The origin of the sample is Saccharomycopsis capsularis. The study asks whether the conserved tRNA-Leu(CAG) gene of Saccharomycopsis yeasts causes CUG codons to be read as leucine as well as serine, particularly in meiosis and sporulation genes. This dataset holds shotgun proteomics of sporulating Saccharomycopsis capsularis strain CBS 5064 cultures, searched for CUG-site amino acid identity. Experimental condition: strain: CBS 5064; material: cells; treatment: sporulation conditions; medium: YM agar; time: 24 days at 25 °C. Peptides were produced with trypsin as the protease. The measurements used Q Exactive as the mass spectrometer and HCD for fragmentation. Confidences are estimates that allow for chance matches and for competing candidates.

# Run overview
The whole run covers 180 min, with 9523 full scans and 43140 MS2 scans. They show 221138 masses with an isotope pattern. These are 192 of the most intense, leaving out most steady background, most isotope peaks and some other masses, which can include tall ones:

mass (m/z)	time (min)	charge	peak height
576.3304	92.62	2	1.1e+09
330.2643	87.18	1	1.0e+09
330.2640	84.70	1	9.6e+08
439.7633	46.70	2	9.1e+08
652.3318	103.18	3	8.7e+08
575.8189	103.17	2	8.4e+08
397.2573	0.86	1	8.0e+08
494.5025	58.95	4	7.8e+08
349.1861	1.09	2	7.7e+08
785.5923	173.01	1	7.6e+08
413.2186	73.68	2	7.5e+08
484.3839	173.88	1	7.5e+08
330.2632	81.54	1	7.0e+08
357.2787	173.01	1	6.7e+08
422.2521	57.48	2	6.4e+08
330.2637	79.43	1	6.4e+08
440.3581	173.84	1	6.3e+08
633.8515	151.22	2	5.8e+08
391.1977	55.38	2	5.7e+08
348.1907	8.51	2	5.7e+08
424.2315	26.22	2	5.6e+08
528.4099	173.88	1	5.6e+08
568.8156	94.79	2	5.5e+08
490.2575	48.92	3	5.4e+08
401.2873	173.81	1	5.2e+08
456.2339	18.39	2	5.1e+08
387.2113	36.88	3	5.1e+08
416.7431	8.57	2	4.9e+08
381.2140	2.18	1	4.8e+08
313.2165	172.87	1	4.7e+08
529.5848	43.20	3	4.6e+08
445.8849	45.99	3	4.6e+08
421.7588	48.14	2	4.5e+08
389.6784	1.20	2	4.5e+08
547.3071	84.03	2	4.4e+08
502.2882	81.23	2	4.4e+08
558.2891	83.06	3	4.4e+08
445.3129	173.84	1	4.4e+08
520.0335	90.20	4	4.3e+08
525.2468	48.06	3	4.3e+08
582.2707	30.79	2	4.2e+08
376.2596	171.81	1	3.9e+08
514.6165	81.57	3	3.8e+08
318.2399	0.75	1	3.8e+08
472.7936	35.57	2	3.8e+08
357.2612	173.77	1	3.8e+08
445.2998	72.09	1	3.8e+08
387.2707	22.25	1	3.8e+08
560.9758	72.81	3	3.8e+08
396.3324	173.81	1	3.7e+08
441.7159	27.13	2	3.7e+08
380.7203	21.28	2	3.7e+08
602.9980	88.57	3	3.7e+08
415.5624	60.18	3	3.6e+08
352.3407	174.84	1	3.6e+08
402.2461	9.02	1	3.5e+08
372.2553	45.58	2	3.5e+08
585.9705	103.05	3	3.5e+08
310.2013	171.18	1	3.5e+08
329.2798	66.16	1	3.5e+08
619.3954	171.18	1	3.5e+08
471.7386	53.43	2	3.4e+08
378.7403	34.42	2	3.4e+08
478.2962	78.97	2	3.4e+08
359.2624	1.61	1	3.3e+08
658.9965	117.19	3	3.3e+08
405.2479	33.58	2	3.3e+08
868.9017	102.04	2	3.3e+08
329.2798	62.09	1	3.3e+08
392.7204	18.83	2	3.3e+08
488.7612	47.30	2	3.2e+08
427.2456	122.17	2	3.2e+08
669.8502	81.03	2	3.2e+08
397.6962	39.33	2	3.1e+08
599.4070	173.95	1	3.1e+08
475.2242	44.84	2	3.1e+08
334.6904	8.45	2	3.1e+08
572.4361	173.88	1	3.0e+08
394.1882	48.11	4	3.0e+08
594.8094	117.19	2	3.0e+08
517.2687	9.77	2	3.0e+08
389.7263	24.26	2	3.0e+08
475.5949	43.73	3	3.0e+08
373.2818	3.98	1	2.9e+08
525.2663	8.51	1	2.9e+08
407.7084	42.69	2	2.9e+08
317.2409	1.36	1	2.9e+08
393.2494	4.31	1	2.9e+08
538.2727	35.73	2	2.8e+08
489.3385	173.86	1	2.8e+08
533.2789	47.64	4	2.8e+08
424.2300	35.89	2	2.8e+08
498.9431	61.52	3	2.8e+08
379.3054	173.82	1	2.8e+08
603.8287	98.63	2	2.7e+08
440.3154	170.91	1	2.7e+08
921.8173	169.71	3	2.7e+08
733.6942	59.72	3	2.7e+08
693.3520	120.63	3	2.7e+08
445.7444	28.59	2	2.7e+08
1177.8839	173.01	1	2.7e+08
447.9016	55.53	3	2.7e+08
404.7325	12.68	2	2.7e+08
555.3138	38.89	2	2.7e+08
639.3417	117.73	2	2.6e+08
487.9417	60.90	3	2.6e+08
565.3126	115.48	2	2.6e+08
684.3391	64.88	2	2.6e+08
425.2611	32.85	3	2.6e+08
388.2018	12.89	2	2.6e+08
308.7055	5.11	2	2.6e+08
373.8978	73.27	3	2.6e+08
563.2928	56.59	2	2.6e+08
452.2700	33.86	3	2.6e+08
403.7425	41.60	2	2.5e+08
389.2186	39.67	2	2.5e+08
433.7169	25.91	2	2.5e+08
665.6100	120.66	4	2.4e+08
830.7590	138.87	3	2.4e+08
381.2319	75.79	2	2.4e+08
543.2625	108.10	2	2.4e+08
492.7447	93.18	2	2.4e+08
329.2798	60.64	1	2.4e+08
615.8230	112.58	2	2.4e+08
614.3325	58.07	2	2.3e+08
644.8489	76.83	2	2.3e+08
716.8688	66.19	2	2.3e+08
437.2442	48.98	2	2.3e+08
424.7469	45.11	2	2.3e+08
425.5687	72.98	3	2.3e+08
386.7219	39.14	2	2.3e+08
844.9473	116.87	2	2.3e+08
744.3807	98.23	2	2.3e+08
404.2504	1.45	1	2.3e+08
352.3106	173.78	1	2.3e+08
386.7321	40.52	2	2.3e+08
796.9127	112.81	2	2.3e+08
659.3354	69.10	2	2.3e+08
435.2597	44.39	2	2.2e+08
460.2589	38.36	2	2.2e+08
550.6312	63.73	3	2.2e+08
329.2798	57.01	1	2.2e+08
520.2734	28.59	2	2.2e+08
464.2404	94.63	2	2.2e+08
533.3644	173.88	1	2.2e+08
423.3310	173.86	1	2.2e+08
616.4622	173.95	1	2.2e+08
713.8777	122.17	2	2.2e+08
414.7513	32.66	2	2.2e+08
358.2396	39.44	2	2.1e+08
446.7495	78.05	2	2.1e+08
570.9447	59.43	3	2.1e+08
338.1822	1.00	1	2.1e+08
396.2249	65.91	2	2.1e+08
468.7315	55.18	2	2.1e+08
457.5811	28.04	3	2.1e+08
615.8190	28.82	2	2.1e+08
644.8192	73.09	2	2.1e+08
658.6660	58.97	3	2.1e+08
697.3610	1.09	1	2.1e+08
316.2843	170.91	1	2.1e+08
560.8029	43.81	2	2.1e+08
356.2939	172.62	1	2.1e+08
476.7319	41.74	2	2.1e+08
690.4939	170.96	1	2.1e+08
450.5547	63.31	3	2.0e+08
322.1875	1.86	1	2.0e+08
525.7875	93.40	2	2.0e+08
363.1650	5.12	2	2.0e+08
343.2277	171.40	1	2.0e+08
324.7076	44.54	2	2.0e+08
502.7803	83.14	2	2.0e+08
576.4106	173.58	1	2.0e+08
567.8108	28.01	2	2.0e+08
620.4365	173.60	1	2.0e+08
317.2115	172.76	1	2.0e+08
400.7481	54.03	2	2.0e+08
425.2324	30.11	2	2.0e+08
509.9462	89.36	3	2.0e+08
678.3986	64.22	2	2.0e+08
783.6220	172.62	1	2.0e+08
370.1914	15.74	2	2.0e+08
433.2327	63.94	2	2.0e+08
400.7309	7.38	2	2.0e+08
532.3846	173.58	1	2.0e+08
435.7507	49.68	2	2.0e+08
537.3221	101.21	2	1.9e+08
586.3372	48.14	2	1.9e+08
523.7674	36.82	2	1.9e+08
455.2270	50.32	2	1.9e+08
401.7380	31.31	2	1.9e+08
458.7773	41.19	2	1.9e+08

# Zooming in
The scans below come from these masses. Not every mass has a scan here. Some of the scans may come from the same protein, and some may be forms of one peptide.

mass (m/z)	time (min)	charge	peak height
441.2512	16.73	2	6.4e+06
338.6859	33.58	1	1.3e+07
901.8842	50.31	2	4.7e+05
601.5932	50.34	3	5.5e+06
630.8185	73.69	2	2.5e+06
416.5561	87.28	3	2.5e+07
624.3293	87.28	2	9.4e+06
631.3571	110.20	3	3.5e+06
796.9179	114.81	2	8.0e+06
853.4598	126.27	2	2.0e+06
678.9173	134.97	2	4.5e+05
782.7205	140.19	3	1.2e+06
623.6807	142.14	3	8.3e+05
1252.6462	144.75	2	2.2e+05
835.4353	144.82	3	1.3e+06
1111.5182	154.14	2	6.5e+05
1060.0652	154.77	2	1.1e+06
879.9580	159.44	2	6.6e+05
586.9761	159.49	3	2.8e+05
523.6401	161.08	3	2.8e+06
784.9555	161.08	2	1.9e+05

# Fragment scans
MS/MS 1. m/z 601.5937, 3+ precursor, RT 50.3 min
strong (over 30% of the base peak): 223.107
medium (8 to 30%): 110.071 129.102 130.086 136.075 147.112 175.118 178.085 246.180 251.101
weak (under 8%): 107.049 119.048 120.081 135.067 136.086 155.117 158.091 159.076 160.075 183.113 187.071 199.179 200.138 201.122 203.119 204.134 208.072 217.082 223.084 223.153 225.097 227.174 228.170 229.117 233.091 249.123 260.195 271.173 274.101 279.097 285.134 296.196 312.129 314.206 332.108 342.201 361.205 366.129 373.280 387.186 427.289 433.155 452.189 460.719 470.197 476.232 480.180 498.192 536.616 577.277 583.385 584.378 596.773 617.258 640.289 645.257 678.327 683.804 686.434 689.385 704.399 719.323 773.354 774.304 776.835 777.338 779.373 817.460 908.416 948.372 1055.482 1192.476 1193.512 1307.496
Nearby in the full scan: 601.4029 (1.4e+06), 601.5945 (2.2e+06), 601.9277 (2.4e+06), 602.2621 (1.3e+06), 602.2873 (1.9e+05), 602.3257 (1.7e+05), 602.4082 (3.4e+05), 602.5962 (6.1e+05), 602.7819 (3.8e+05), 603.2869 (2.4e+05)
Fragment matches: 147.112 y1 +K, 246.180 y2 +V, 361.205 y3 +D, 476.232 y4 +D, 577.277 y5 +T, 678.327 y6 +T, 779.373 y7 +T, 908.416 y8 +E, 1055.482 y9 +F, 596.773 y10(2+) +H, 640.289 y11(2+) +S, 683.804 y12(2+) +S, 719.323 y13(2+) +A, 776.835 y14(2+) +D, 251.101 b2 +SY, 366.129 b3 +D, 129.102 y1-18, 130.086 y1-17, 228.170 y2-18, 233.091 b2-18, 223.107 a2, 159.076 internal AS, 187.071 internal DA, 217.082 internal TD, 225.097 internal SH, 274.101 internal DAS, 279.097 internal YD, 285.134 internal HF, 312.129 internal SSH, 332.108 internal TDD, 433.155 internal TTDD, 110.071 imm(H), 120.081 imm(F), 136.075 imm(Y), 777.338 y14(2+) M+1
Putative peptide: SYDASSHFETTTDDVK, probability 0.99
Protein: Rab GDP dissociation inhibitor (DASC09_040620, A0AAV5QQ44, Saccharomycopsis crataegensis)

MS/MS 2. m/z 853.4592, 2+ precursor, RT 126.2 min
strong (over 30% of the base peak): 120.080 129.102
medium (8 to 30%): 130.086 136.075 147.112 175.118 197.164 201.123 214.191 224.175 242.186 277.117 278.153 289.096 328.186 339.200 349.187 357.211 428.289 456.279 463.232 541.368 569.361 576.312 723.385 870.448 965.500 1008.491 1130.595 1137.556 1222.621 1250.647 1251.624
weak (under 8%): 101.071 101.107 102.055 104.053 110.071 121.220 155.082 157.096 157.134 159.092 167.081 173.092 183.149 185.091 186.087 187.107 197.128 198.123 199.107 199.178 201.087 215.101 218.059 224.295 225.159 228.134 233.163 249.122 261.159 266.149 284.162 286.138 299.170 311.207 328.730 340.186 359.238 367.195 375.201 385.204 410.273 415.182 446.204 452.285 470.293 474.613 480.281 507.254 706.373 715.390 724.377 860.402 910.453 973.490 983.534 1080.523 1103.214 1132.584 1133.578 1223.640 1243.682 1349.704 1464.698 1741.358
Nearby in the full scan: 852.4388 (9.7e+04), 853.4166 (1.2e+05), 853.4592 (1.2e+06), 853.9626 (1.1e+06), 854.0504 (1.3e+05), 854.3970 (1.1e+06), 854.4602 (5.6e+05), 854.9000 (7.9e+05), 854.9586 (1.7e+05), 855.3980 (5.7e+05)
Fragment matches: 147.112 y1 +K, 278.153 y2 +M, 349.187 y3 +A, 463.232 y4 +N, 576.312 y5 +I, 723.385 y6 +F, 965.500 y8 +EI, 1080.523 y9 +D, 1137.556 y10 +G, 1250.647 y11 +I, 1349.704 y12 +V, 242.186 b2 +KL, 357.211 b3 +D, 456.279 b4 +V, 569.361 b5 +I, 870.448 b8 +GDE, 983.534 b9 +I, 1130.595 b10 +F, 1243.682 b11 +I, 129.102 y1-18, 130.086 y1-17, 446.204 y4-17, 224.175 b2-18, 225.159 b2-17, 339.200 b3-18, 340.186 b3-17, 724.377 b7-17, 706.373 b13-17(2+), 101.107 a1, 214.191 a2, 541.368 a5, 186.087 internal NA, 187.107 internal DV-28, 215.101 internal DV, 228.134 internal IN, 233.163 internal IF-28, 261.159 internal IF, 286.138 internal IGD, 299.170 internal INA, 328.186 internal LDV, 375.201 internal FIN, 385.204 internal DVIG, 415.182 internal IGDE, 102.055 imm(E), 104.053 imm(M), 120.080 imm(F)
Putative peptide: KLDVIGDEIFINAMK, probability 0.99
Protein: Fructose-1,6-bisphosphatase (DASC09_026100, A0AAV5QLR1, Saccharomycopsis crataegensis)

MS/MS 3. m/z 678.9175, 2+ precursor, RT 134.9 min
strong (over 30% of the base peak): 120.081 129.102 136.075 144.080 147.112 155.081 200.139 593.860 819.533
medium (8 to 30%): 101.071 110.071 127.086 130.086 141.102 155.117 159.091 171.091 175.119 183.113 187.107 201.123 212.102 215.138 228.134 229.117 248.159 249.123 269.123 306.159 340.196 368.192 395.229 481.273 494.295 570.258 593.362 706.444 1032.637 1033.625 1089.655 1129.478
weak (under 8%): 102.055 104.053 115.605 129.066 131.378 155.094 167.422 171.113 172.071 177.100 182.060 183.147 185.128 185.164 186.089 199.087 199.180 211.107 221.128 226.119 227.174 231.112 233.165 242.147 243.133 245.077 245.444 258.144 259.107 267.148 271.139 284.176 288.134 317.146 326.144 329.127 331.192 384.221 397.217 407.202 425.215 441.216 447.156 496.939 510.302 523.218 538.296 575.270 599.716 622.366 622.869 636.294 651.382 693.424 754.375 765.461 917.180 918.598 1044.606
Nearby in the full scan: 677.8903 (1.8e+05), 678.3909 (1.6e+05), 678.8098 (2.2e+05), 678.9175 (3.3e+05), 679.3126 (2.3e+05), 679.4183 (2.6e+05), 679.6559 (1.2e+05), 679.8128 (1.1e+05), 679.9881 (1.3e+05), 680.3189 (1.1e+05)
Fragment matches: 147.112 y1 +K, 248.159 y2 +T, 395.229 y3 +F, 494.295 y4 +V, 593.362 y5 +V, 706.444 y6 +L, 819.533 y7 +L, 918.598 y8 +V, 1032.637 y10 +GG, 1089.655 y11 +G, 593.860 y12(2+) +P, 622.366 y13(2+) +G, 171.113 b2 +LG, 538.296 b7, 651.382 b8 +L, 129.102 y1-18, 130.086 y1-17, 510.302 a7, 172.071 internal GGG, 212.102 internal GPG, 269.123 internal GPGG, 271.139 internal GGGV, 368.192 internal PGGGV, 481.273 internal PGGGVL, 120.081 imm(F), 622.869 y13(2+) M+1
Putative peptide: LGPGGGVLLVVFTK, probability 0.99
Protein: Mitochondrial 2-oxodicarboxylate carrier (DASC09_023970, A0AAV5QKD2, Saccharomycopsis crataegensis)

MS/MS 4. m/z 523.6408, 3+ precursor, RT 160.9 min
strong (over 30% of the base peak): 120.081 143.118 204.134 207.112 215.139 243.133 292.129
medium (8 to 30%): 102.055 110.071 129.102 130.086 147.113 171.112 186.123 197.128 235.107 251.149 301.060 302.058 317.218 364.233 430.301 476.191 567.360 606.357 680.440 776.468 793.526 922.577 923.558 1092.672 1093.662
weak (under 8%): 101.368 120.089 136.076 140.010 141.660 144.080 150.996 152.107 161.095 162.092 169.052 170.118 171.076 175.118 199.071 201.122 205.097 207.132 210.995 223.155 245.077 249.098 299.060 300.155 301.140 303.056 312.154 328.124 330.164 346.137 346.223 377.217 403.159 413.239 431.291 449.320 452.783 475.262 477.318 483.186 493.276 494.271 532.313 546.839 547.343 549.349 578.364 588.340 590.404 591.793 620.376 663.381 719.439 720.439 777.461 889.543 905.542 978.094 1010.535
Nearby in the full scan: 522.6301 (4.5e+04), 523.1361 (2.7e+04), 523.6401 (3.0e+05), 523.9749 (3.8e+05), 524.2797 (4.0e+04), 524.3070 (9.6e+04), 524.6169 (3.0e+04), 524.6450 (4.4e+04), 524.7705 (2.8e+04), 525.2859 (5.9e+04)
Fragment matches: 147.113 y1 +K, 204.134 y2 +G, 317.218 y3 +I, 430.301 y4 +L, 567.360 y5 +H, 680.440 y6 +L, 793.526 y7 +L, 922.577 y8 +E, 1092.672 y10 +GL, 546.839 y10(2+), 620.376 y11(2+) +F, 243.133 b2 +LE, 330.164 b3 +S, 129.102 y1-18, 130.086 y1-17, 186.123 y2-18, 905.542 y8-17, 452.783 y8-18(2+), 312.154 b3-18, 215.139 a2, 143.118 internal GL-28, 171.112 internal GL, 205.097 internal FG, 207.112 internal SF-28, 223.155 internal LH-28, 235.107 internal SF, 251.149 internal LH, 292.129 internal SFG, 300.155 internal GLE, 364.233 internal LLH, 413.239 internal GLEL, 477.318 internal LLHL, 493.276 internal ELLH, 102.055 imm(E), 110.071 imm(H), 120.081 imm(F)
Putative peptide: LESFGLELLHLIGK, probability 0.99
Protein: Caj1 protein (DASC09_045940, A0AAV5QRA0, Saccharomycopsis crataegensis)

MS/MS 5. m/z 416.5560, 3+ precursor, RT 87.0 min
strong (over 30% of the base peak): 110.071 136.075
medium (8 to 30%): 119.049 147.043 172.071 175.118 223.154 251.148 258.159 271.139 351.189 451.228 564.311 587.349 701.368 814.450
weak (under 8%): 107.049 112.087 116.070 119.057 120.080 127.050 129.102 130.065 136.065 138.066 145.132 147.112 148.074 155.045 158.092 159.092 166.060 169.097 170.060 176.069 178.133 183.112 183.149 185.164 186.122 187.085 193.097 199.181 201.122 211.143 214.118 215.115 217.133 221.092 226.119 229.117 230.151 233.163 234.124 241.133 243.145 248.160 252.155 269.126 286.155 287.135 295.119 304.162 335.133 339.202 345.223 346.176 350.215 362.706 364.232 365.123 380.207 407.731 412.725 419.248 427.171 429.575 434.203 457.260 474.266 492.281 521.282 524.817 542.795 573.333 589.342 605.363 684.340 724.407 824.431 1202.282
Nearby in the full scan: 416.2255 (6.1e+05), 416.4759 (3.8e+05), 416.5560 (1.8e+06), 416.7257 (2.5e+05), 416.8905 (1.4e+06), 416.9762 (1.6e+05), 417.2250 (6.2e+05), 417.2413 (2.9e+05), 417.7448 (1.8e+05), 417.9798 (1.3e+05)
Fragment matches: 175.118 y1 +R, 304.162 y2 +E, 451.228 y3 +F, 226.119 y3(2+), 564.311 y4 +L, 701.368 y5 +H, 351.189 y5(2+), 814.450 y6 +I, 407.731 y6(2+), 457.260 y7(2+) +V, 542.795 y9(2+) +GN, 221.092 b2 +YG, 335.133 b3 +N, 434.203 b4 +V, 684.340 b6 +IH, 158.092 y1-17, 286.155 y2-18, 287.135 y2-17, 193.097 a2, 172.071 internal GN, 186.122 internal NV-28, 214.118 internal NV, 223.154 internal IH-28, 251.148 internal IH, 271.139 internal GNV, 350.215 internal VIH, 364.232 internal IHL, 110.071 imm(H), 112.087 imm(R-17), 120.080 imm(F), 136.075 imm(Y)
Putative peptide: YGNVIHLFER, probability 0.99
Protein: Pyruvate carboxylase (DASC09_051060, A0AAV5QSU1, Saccharomycopsis crataegensis)

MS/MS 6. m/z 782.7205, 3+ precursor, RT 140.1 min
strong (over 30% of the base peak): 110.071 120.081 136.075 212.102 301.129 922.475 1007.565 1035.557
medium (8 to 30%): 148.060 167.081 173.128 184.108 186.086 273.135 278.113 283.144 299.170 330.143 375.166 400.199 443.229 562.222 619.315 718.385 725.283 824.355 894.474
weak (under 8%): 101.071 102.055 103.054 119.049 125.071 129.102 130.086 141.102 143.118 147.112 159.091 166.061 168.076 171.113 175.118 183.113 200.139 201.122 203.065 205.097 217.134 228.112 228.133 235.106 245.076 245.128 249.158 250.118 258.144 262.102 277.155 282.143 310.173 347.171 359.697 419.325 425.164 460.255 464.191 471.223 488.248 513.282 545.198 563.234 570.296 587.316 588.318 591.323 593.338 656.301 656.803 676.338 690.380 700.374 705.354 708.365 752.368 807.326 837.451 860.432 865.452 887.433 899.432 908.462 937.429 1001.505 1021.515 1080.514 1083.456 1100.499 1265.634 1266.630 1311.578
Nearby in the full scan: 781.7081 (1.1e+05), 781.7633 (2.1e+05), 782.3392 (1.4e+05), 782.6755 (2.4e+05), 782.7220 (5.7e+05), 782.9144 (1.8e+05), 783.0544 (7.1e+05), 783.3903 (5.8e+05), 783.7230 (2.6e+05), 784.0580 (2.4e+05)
Fragment matches: 148.060 y1 +E, 262.102 y2 +N, 425.164 y3 +Y, 562.222 y4 +H, 725.283 y5 +Y, 824.355 y6 +V, 937.429 y7 +L, 1100.499 y8 +Y, 1311.578 y10 +PN, 656.301 y10(2+), 619.315 b5, 718.385 b6 +V, 359.697 b6(2+), 865.452 b7 +F, 922.475 b8 +G, 1035.557 b9 +L, 705.354 b12(2+) +PNY, 245.076 y2-17, 545.198 y4-17, 807.326 y6-17, 700.374 b6-18, 591.323 a5, 837.451 a7, 894.474 a8, 1007.565 a9, 143.118 internal LG-28, 171.113 internal LG, 184.108 internal PN-28, 205.097 internal FG, 212.102 internal PN, 249.158 internal YL-28, 250.118 internal NY-28, 273.135 internal YH-28, 277.155 internal YL, 278.113 internal NY, 301.129 internal YH, 375.166 internal PNY, 400.199 internal VYH, 464.191 internal YHY, 488.248 internal LPNY, 513.282 internal LVYH, 587.316 internal PNYLV, 102.055 imm(E), 110.071 imm(H), 120.081 imm(F), 136.075 imm(Y), 656.803 y10(2+) M+1
Putative peptide: RLGYEVFGLPNYLVYHYNE, probability 0.99
Protein: Mannosyltransferase complex subunit (DASC09_017450, A0AAV5QHK2, Saccharomycopsis crataegensis)

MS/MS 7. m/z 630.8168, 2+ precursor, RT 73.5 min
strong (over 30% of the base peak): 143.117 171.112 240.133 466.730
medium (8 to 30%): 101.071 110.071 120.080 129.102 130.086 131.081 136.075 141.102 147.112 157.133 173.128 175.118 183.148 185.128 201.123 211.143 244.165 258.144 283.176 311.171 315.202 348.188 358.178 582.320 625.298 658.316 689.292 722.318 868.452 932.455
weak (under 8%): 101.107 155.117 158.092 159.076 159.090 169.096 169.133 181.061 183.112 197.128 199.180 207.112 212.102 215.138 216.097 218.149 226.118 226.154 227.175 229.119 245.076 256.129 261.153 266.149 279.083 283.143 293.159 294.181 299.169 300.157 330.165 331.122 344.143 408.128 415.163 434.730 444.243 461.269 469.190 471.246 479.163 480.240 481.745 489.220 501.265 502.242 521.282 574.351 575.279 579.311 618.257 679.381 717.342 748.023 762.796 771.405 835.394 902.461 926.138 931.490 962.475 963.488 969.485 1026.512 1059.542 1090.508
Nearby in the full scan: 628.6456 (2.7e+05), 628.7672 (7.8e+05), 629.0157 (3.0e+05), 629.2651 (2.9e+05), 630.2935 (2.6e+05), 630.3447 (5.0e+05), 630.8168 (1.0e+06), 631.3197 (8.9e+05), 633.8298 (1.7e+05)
Fragment matches: 147.112 y1 +K, 244.165 y2 +P, 315.202 y3 +A, 444.243 y4 +E, 575.279 y5 +M, 722.318 y6 +M(ox), 835.394 y7 +I, 932.455 y8 +P, 466.730 y8(2+), 502.242 y9(2+) +A, 1090.508 y10 +S, 171.112 b2 +GI, 258.144 b3 +S, 129.102 y1-18, 130.086 y1-17, 226.154 y2-18, 658.316 y6-64, 771.405 y7-64, 868.452 y8-64, 434.730 y8-64(2+), 240.133 b3-18, 311.171 b4-18, 143.117 a2, 131.081 internal SA-28, 141.102 internal AP-28, 159.076 internal SA, 169.096 internal AP, 173.128 internal IS-28, 183.112 internal IS-18, 183.148 internal PI-28, 201.123 internal IS, 211.143 internal PI, 256.129 internal SAP, 279.083 internal M(ox)M, 358.178 internal PIM(ox), 479.163 internal M(ox)MEA, 489.220 internal PIM(ox)M, 618.257 internal PIM(ox)ME, 689.292 internal PIM(ox)MEA, 101.107 imm(K)
Putative peptide: GISAPIM(ox)MEAPK, probability 0.95 / GISAPIMM(ox)EAPK, probability 0.05
The fragments leave the site open.
Protein: Mitochondrial 2-oxodicarboxylate carrier (DASC09_023970, A0AAV5QKD2, Saccharomycopsis crataegensis)

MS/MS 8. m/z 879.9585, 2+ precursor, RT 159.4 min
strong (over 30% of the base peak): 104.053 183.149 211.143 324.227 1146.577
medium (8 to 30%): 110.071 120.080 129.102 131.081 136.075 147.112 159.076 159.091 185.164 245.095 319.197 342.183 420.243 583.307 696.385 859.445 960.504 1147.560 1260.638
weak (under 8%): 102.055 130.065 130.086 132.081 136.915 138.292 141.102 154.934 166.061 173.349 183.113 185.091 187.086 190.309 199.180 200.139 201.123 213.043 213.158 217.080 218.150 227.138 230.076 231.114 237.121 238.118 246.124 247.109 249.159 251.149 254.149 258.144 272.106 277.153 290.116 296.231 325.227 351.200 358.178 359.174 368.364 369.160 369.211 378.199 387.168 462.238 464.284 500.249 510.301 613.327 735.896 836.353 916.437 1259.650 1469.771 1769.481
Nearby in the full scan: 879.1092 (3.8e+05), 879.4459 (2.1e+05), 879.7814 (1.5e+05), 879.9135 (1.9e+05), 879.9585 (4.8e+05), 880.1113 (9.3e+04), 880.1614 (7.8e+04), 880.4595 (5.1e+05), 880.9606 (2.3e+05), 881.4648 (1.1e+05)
Fragment matches: 147.112 y1 +K, 218.150 y2 +A, 319.197 y3 +T, 420.243 y4 +T, 583.307 y5 +Y, 696.385 y6 +L, 859.445 y7 +Y, 960.504 y8 +T, 1146.577 y9 +W, 1259.650 y10 +I, 159.076 b2 +SA, 290.116 b3 +M, 387.168 b4 +P, 500.249 b5 +L, 613.327 b6 +I, 129.102 y1-18, 130.086 y1-17, 200.139 y2-18, 201.123 y2-17, 272.106 b3-18, 369.160 b4-18, 131.081 a2, 359.174 a4, 324.227 internal PLI, 342.183 internal MPL, 378.199 internal TYL, 104.053 imm(M), 136.075 imm(Y), 159.091 imm(W)
Putative peptide: SAMPLIWTYLYTTAK, probability 0.99
Protein: Protein-serine/threonine kinase (DASC09_027980, A0AAV5QMT5, Saccharomycopsis crataegensis)

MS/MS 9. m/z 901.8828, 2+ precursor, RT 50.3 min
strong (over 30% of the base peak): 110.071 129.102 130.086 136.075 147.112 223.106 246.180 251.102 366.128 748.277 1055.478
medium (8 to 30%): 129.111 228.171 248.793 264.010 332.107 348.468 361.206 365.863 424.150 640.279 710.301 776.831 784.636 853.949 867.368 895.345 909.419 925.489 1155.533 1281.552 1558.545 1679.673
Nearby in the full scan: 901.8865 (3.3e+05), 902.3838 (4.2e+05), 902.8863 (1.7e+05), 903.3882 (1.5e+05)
The same neutral mass as scan 1, at another charge and at about the same time. Recurring here: scan 1's b2, b3, y1, y2, y3, y9, y11(2+) and y14(2+).
Fragment matches: 147.112 y1 +K, 246.180 y2 +V, 361.206 y3 +D, 1055.478 y9, 640.279 y11(2+) +SH, 776.831 y14(2+) +DAS, 251.102 b2 +SY, 366.128 b3 +D, 748.277 b7, 895.345 b8 +F, 129.102 y1-18, 130.086 y1-17, 228.171 y2-18, 223.106 a2, 332.107 internal TDD, 110.071 imm(H), 136.075 imm(Y)
Putative peptide: SYDASSHFETTTDDVK, probability 0.90
Protein: Rab GDP dissociation inhibitor (DASC09_040620, A0AAV5QQ44, Saccharomycopsis crataegensis)

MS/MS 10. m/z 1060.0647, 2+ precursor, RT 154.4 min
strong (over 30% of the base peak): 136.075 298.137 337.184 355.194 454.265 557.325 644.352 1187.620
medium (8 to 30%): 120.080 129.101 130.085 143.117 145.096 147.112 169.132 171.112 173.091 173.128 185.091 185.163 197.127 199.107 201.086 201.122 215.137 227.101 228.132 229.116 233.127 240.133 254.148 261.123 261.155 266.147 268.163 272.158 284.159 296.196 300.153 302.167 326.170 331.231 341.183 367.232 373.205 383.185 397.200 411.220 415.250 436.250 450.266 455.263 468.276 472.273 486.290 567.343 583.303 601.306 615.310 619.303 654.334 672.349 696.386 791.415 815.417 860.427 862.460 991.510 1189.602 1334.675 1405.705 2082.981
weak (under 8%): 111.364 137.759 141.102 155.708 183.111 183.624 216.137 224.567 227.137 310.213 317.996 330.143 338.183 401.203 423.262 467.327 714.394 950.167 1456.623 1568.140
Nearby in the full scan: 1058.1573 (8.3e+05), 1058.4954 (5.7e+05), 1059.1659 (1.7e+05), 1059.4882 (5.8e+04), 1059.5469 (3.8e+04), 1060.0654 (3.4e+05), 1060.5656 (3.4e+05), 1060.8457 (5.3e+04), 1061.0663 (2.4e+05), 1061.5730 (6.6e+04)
Fragment matches: no assignments
Putative peptide: none found

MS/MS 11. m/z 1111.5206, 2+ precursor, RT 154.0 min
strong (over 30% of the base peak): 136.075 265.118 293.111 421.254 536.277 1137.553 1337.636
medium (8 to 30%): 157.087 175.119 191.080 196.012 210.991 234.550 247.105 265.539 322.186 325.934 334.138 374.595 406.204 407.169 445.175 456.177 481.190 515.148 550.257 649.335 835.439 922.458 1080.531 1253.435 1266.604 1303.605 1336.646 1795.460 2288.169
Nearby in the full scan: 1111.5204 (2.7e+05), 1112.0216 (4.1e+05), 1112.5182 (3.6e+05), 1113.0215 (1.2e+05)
Fragment matches: 175.119 y1 +R, 322.186 y2 +F, 421.254 y3 +V, 536.277 y4 +D, 922.458 y7 +TWV, 1080.531 y9 +SA, 1137.553 y10 +G, 1266.604 y11 +Q(deam), 1337.636 y12 +A, 456.177 internal YEY, 136.075 imm(Y)
Putative peptide: ANYEYELAQ(deam)GSATWVDVFR selected as M+2, probability 0.70 / AN(deam)YEYELAQGSATWVDVFR selected as M+2, probability 0.10 / ANYEYELAQGSATWVDVFR selected as M+3, probability 0.10
Either deamidation, or the instrument picked a heavier isotope.
Protein: Major facilitator superfamily (MFS) profile domain-containing protein (DASC09_061700, A0AAV5QVU0, Saccharomycopsis crataegensis)

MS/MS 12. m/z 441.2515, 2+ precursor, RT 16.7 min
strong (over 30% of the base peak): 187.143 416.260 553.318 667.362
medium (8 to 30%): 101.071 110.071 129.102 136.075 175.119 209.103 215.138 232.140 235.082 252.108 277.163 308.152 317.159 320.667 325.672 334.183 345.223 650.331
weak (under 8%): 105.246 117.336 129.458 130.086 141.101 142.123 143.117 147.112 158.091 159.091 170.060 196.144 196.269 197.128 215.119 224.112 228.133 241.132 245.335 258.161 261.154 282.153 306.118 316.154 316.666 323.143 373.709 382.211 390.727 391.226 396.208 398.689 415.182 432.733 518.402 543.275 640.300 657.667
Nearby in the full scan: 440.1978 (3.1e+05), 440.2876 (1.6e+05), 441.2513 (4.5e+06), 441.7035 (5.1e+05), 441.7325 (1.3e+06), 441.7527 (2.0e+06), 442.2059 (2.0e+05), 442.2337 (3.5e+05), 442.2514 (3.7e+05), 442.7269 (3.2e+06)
Fragment matches: 175.119 y1 +R, 232.140 y2 +G, 345.223 y3 +L, 416.260 y4 +A, 553.318 y5 +H, 277.163 y5(2+), 667.362 y6 +N, 334.183 y6(2+), 390.727 y7(2+) +L, 215.138 b2 +TL, 158.091 y1-17, 650.331 y6-17, 325.672 y6-17(2+), 382.211 y7-17(2+), 197.128 b2-18, 187.143 a2, 432.733 precursor-17(2+), 209.103 internal HA, 224.112 internal NH-28, 228.133 internal LN, 252.108 internal NH, 323.143 internal NHA, 110.071 imm(H)
Putative peptide: TLNHALGR, probability 0.99
Protein: Gvp36 protein (DASC09_048980, A0AAV5QTW2, Saccharomycopsis crataegensis)

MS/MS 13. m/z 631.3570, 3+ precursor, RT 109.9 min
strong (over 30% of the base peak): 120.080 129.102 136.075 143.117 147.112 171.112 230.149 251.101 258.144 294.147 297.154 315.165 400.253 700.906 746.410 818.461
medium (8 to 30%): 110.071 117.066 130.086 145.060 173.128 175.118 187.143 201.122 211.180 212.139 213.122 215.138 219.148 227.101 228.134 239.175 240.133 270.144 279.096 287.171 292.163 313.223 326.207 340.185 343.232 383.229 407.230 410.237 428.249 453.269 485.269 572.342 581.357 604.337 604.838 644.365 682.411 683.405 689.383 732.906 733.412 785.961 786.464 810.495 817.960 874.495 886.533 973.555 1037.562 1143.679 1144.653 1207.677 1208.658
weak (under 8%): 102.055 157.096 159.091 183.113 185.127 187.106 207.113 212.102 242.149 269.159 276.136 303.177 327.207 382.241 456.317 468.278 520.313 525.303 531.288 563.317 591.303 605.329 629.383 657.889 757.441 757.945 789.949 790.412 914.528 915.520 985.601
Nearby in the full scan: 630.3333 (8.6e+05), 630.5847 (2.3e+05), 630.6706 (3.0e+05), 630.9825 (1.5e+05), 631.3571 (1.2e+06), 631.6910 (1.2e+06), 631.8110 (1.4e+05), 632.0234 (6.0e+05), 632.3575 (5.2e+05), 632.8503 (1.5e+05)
Fragment matches: no assignments
Putative peptide: not identified

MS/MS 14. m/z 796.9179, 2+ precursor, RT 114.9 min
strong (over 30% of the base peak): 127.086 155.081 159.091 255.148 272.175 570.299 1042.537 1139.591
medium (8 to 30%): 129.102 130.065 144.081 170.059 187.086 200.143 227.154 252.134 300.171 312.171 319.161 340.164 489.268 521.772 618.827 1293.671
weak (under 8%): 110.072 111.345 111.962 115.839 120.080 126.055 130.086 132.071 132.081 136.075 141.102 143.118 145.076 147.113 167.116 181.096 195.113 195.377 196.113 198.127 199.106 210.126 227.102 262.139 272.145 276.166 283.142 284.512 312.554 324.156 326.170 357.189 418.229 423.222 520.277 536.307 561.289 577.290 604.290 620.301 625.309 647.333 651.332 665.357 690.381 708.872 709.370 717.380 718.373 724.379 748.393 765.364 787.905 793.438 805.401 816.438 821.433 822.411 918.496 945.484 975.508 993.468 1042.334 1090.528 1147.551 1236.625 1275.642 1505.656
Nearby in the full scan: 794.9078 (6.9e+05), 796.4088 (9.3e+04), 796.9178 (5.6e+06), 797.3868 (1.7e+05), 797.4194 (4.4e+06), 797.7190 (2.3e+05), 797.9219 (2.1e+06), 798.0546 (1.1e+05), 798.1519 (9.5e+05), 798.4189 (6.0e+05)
Fragment matches: 147.113 y1 +K, 262.139 y2 +D, 319.161 y3 +G, 418.229 y4 +V, 489.268 y5 +A, 604.290 y6 +D, 717.380 y7 +I, 816.438 y8 +V, 945.484 y9 +E, 1042.537 y10 +P, 521.772 y10(2+), 1139.591 y11 +P, 570.299 y11(2+), 1236.625 y12 +P, 618.827 y12(2+), 1293.671 y13 +G, 647.333 y13(2+), 300.171 b2 +WI, 357.189 b3 +G, 129.102 y1-18, 130.086 y1-17, 561.289 y11-18(2+), 1275.642 y13-18, 272.175 a2, 787.905 precursor-18(2+), 127.086 internal GP-28, 155.081 internal GP, 167.116 internal PP-28, 195.113 internal PP, 199.106 internal PE-28, 227.102 internal PE, 252.134 internal GPP, 324.156 internal PPE, 326.170 internal PEV, 423.222 internal PPEV, 520.277 internal PPPEV, 536.307 internal PPEVI, 651.332 internal PPEVID, 159.091 imm(W)
Putative peptide: WIGPPPEVIDAVGDK, probability 0.99
Protein: Pyruvate carboxylase (DASC09_051060, A0AAV5QSU1, Saccharomycopsis crataegensis)

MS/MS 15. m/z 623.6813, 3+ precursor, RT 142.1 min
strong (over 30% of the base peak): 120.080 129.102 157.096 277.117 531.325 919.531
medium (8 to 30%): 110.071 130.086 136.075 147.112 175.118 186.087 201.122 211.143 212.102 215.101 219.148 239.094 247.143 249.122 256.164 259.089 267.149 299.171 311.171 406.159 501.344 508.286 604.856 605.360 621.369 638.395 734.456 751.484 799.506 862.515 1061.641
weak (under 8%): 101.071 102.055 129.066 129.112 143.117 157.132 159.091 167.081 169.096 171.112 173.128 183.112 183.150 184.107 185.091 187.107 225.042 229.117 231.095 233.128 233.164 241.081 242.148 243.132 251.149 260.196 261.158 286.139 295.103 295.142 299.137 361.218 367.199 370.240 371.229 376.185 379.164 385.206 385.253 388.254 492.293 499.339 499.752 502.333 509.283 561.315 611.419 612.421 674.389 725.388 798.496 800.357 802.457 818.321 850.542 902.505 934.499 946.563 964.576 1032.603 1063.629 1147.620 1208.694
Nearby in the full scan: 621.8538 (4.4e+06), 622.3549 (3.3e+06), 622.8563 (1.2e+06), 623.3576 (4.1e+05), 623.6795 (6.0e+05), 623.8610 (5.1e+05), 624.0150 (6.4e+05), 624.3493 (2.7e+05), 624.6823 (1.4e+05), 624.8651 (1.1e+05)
Fragment matches: 147.112 y1 +K, 260.196 y2 +L, 388.254 y3 +Q, 501.344 y4 +L, 638.395 y5 +H, 751.484 y6 +L, 850.542 y7 +V, 1061.641 y9 +PN, 531.325 y9(2+), 604.856 y10(2+) +F, 157.096 b2 +GV, 256.164 b3 +V, 130.086 y1-17, 371.229 y3-17, 621.369 y5-17, 734.456 y6-17, 725.388 y12-17(2+), 129.102 a2, 184.107 internal PN-28, 212.102 internal PN, 219.148 internal VF-28, 231.095 internal EE-28, 241.081 internal EE-18, 242.148 internal LQ, 247.143 internal VF, 249.122 internal FE-28, 251.149 internal LH, 259.089 internal EE, 277.117 internal FE, 311.171 internal PNV, 376.185 internal VFE, 406.159 internal FEE, 492.293 internal LHLQ, 561.315 internal PNVLH, 101.071 imm(Q), 102.055 imm(E), 110.071 imm(H), 120.080 imm(F), 605.360 y10(2+) M+1
Putative peptide: GVVFEEFPNVLHLQLK, probability 0.99
Protein: ubiquitinyl hydrolase 1 (DASC09_042220, A0AAV5QPW6, Saccharomycopsis crataegensis)

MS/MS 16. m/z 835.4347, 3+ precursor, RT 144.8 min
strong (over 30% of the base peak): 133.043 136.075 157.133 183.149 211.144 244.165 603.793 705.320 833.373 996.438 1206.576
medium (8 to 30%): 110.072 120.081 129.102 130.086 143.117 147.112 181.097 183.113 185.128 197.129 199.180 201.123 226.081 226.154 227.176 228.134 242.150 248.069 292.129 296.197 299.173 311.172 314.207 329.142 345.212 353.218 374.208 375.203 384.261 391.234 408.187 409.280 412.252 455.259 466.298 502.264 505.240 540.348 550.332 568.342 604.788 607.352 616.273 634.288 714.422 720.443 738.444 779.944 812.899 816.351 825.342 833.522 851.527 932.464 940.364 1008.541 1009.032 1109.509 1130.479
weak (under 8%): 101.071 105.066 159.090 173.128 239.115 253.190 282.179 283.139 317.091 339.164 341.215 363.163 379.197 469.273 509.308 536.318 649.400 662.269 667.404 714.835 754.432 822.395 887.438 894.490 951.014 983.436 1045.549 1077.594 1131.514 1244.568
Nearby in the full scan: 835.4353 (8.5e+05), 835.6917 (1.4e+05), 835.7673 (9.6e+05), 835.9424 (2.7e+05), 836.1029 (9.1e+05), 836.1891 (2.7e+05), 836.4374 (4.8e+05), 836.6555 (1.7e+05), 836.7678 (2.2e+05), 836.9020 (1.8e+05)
Fragment matches: 147.112 y1 +K, 244.165 y2 +P, 345.212 y3 +T, 505.240 y4 +C(cam), 634.288 y5 +E, 705.320 y6 +A, 833.373 y7 +Q, 996.438 y8 +Y, 1109.509 y9 +L, 1206.576 y10 +P, 603.793 y10(2+), 185.128 b2 +AI, 242.150 b3 +G, 299.173 b4 +G, 412.252 b5 +L, 469.273 b6 +G, 568.342 b7 +V, 738.444 b9 +GL, 851.527 b10 +I, 129.102 y1-18, 130.086 y1-17, 226.154 y2-18, 616.273 y5-18, 816.351 y7-17, 408.187 y7-18(2+), 550.332 b7-18, 607.352 b8-18, 720.443 b9-18, 833.522 b10-18, 157.133 a2, 384.261 a5, 540.348 a7, 173.128 internal IS-28, 183.113 internal IS-18, 183.149 internal IP-28, 199.180 internal LI-28, 201.123 internal IS, 211.144 internal IP, 227.176 internal LI, 228.134 internal IGG, 248.069 internal SC(cam), 292.129 internal YQ, 296.197 internal LIS-18, 314.207 internal LIS, 329.142 internal QAE, 341.215 internal IGGL, 363.163 internal YQA, 374.208 internal PLY, 502.264 internal PLYQ, 101.071 imm(Q), 133.043 imm(C(cam)), 136.075 imm(Y)
Putative peptide: AIGGLGVGLISSC(cam)IPLYQAEC(cam)TPK, probability 0.99
Protein: Major facilitator superfamily (MFS) profile domain-containing protein (DASC09_061700, A0AAV5QVU0, Saccharomycopsis crataegensis)

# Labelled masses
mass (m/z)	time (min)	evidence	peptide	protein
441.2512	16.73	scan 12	TLNHALGR	Gvp36 protein (A0AAV5QTW2)
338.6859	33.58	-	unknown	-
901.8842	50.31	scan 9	SYDASSHFETTTDDVK	Rab GDP dissociation inhibitor (A0AAV5QQ44)
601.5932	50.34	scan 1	SYDASSHFETTTDDVK	Rab GDP dissociation inhibitor (A0AAV5QQ44)
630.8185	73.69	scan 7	GISAPIM(ox)MEAPK (site uncertain)	Mitochondrial 2-oxodicarboxylate carrier (A0AAV5QKD2)
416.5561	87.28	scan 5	YGNVIHLFER	Pyruvate carboxylase (A0AAV5QSU1)
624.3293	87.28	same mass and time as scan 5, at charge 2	YGNVIHLFER	Pyruvate carboxylase (A0AAV5QSU1)
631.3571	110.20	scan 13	unknown	-
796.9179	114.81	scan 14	WIGPPPEVIDAVGDK	Pyruvate carboxylase (A0AAV5QSU1)
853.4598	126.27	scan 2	KLDVIGDEIFINAMK	Fructose-1,6-bisphosphatase (A0AAV5QLR1)
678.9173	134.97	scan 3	LGPGGGVLLVVFTK	Mitochondrial 2-oxodicarboxylate carrier (A0AAV5QKD2)
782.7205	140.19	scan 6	RLGYEVFGLPNYLVYHYNE	Mannosyltransferase complex subunit (A0AAV5QHK2)
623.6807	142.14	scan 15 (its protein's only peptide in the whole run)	GVVFEEFPNVLHLQLK	ubiquitinyl hydrolase 1 (A0AAV5QPW6) (rests on one peptide)
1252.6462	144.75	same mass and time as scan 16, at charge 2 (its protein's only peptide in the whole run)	AIGGLGVGLISSC(cam)IPLYQAEC(cam)TPK	Major facilitator superfamily (MFS) profile domain-containing protein (A0AAV5QVU0) (rests on one peptide)
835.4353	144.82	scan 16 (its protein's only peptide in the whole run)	AIGGLGVGLISSC(cam)IPLYQAEC(cam)TPK	Major facilitator superfamily (MFS) profile domain-containing protein (A0AAV5QVU0) (rests on one peptide)
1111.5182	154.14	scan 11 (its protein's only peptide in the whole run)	ANYEYELAQ(deam)GSATWVDVFR selected as M+2 (uncertain)	Major facilitator superfamily (MFS) profile domain-containing protein (A0AAV5QVU0) (rests on one peptide)
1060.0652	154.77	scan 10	unknown	-
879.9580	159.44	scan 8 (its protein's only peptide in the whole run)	SAMPLIWTYLYTTAK	Protein-serine/threonine kinase (A0AAV5QMT5) (rests on one peptide)
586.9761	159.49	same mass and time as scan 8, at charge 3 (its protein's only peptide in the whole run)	SAMPLIWTYLYTTAK	Protein-serine/threonine kinase (A0AAV5QMT5) (rests on one peptide)
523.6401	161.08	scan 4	LESFGLELLHLIGK	Caj1 protein (A0AAV5QRA0)
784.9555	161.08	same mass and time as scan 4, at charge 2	LESFGLELLHLIGK	Caj1 protein (A0AAV5QRA0)

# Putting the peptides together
- Scans 3 and 7: 2 peptides of Mitochondrial 2-oxodicarboxylate carrier (DASC09_023970, A0AAV5QKD2, Saccharomycopsis crataegensis). These scans cover residues 74-85 and 275-288 of its 311 residues.
- Scans 5 and 14: 2 peptides of Pyruvate carboxylase (DASC09_051060, A0AAV5QSU1, Saccharomycopsis crataegensis). These scans cover residues 124-138 and 240-249 of its 1177 residues.
- Scans 11 and 16: 2 peptides of Major facilitator superfamily (MFS) profile domain-containing protein (DASC09_061700, A0AAV5QVU0, Saccharomycopsis crataegensis). These scans cover residues 133-156 and 256-274 of its 531 residues.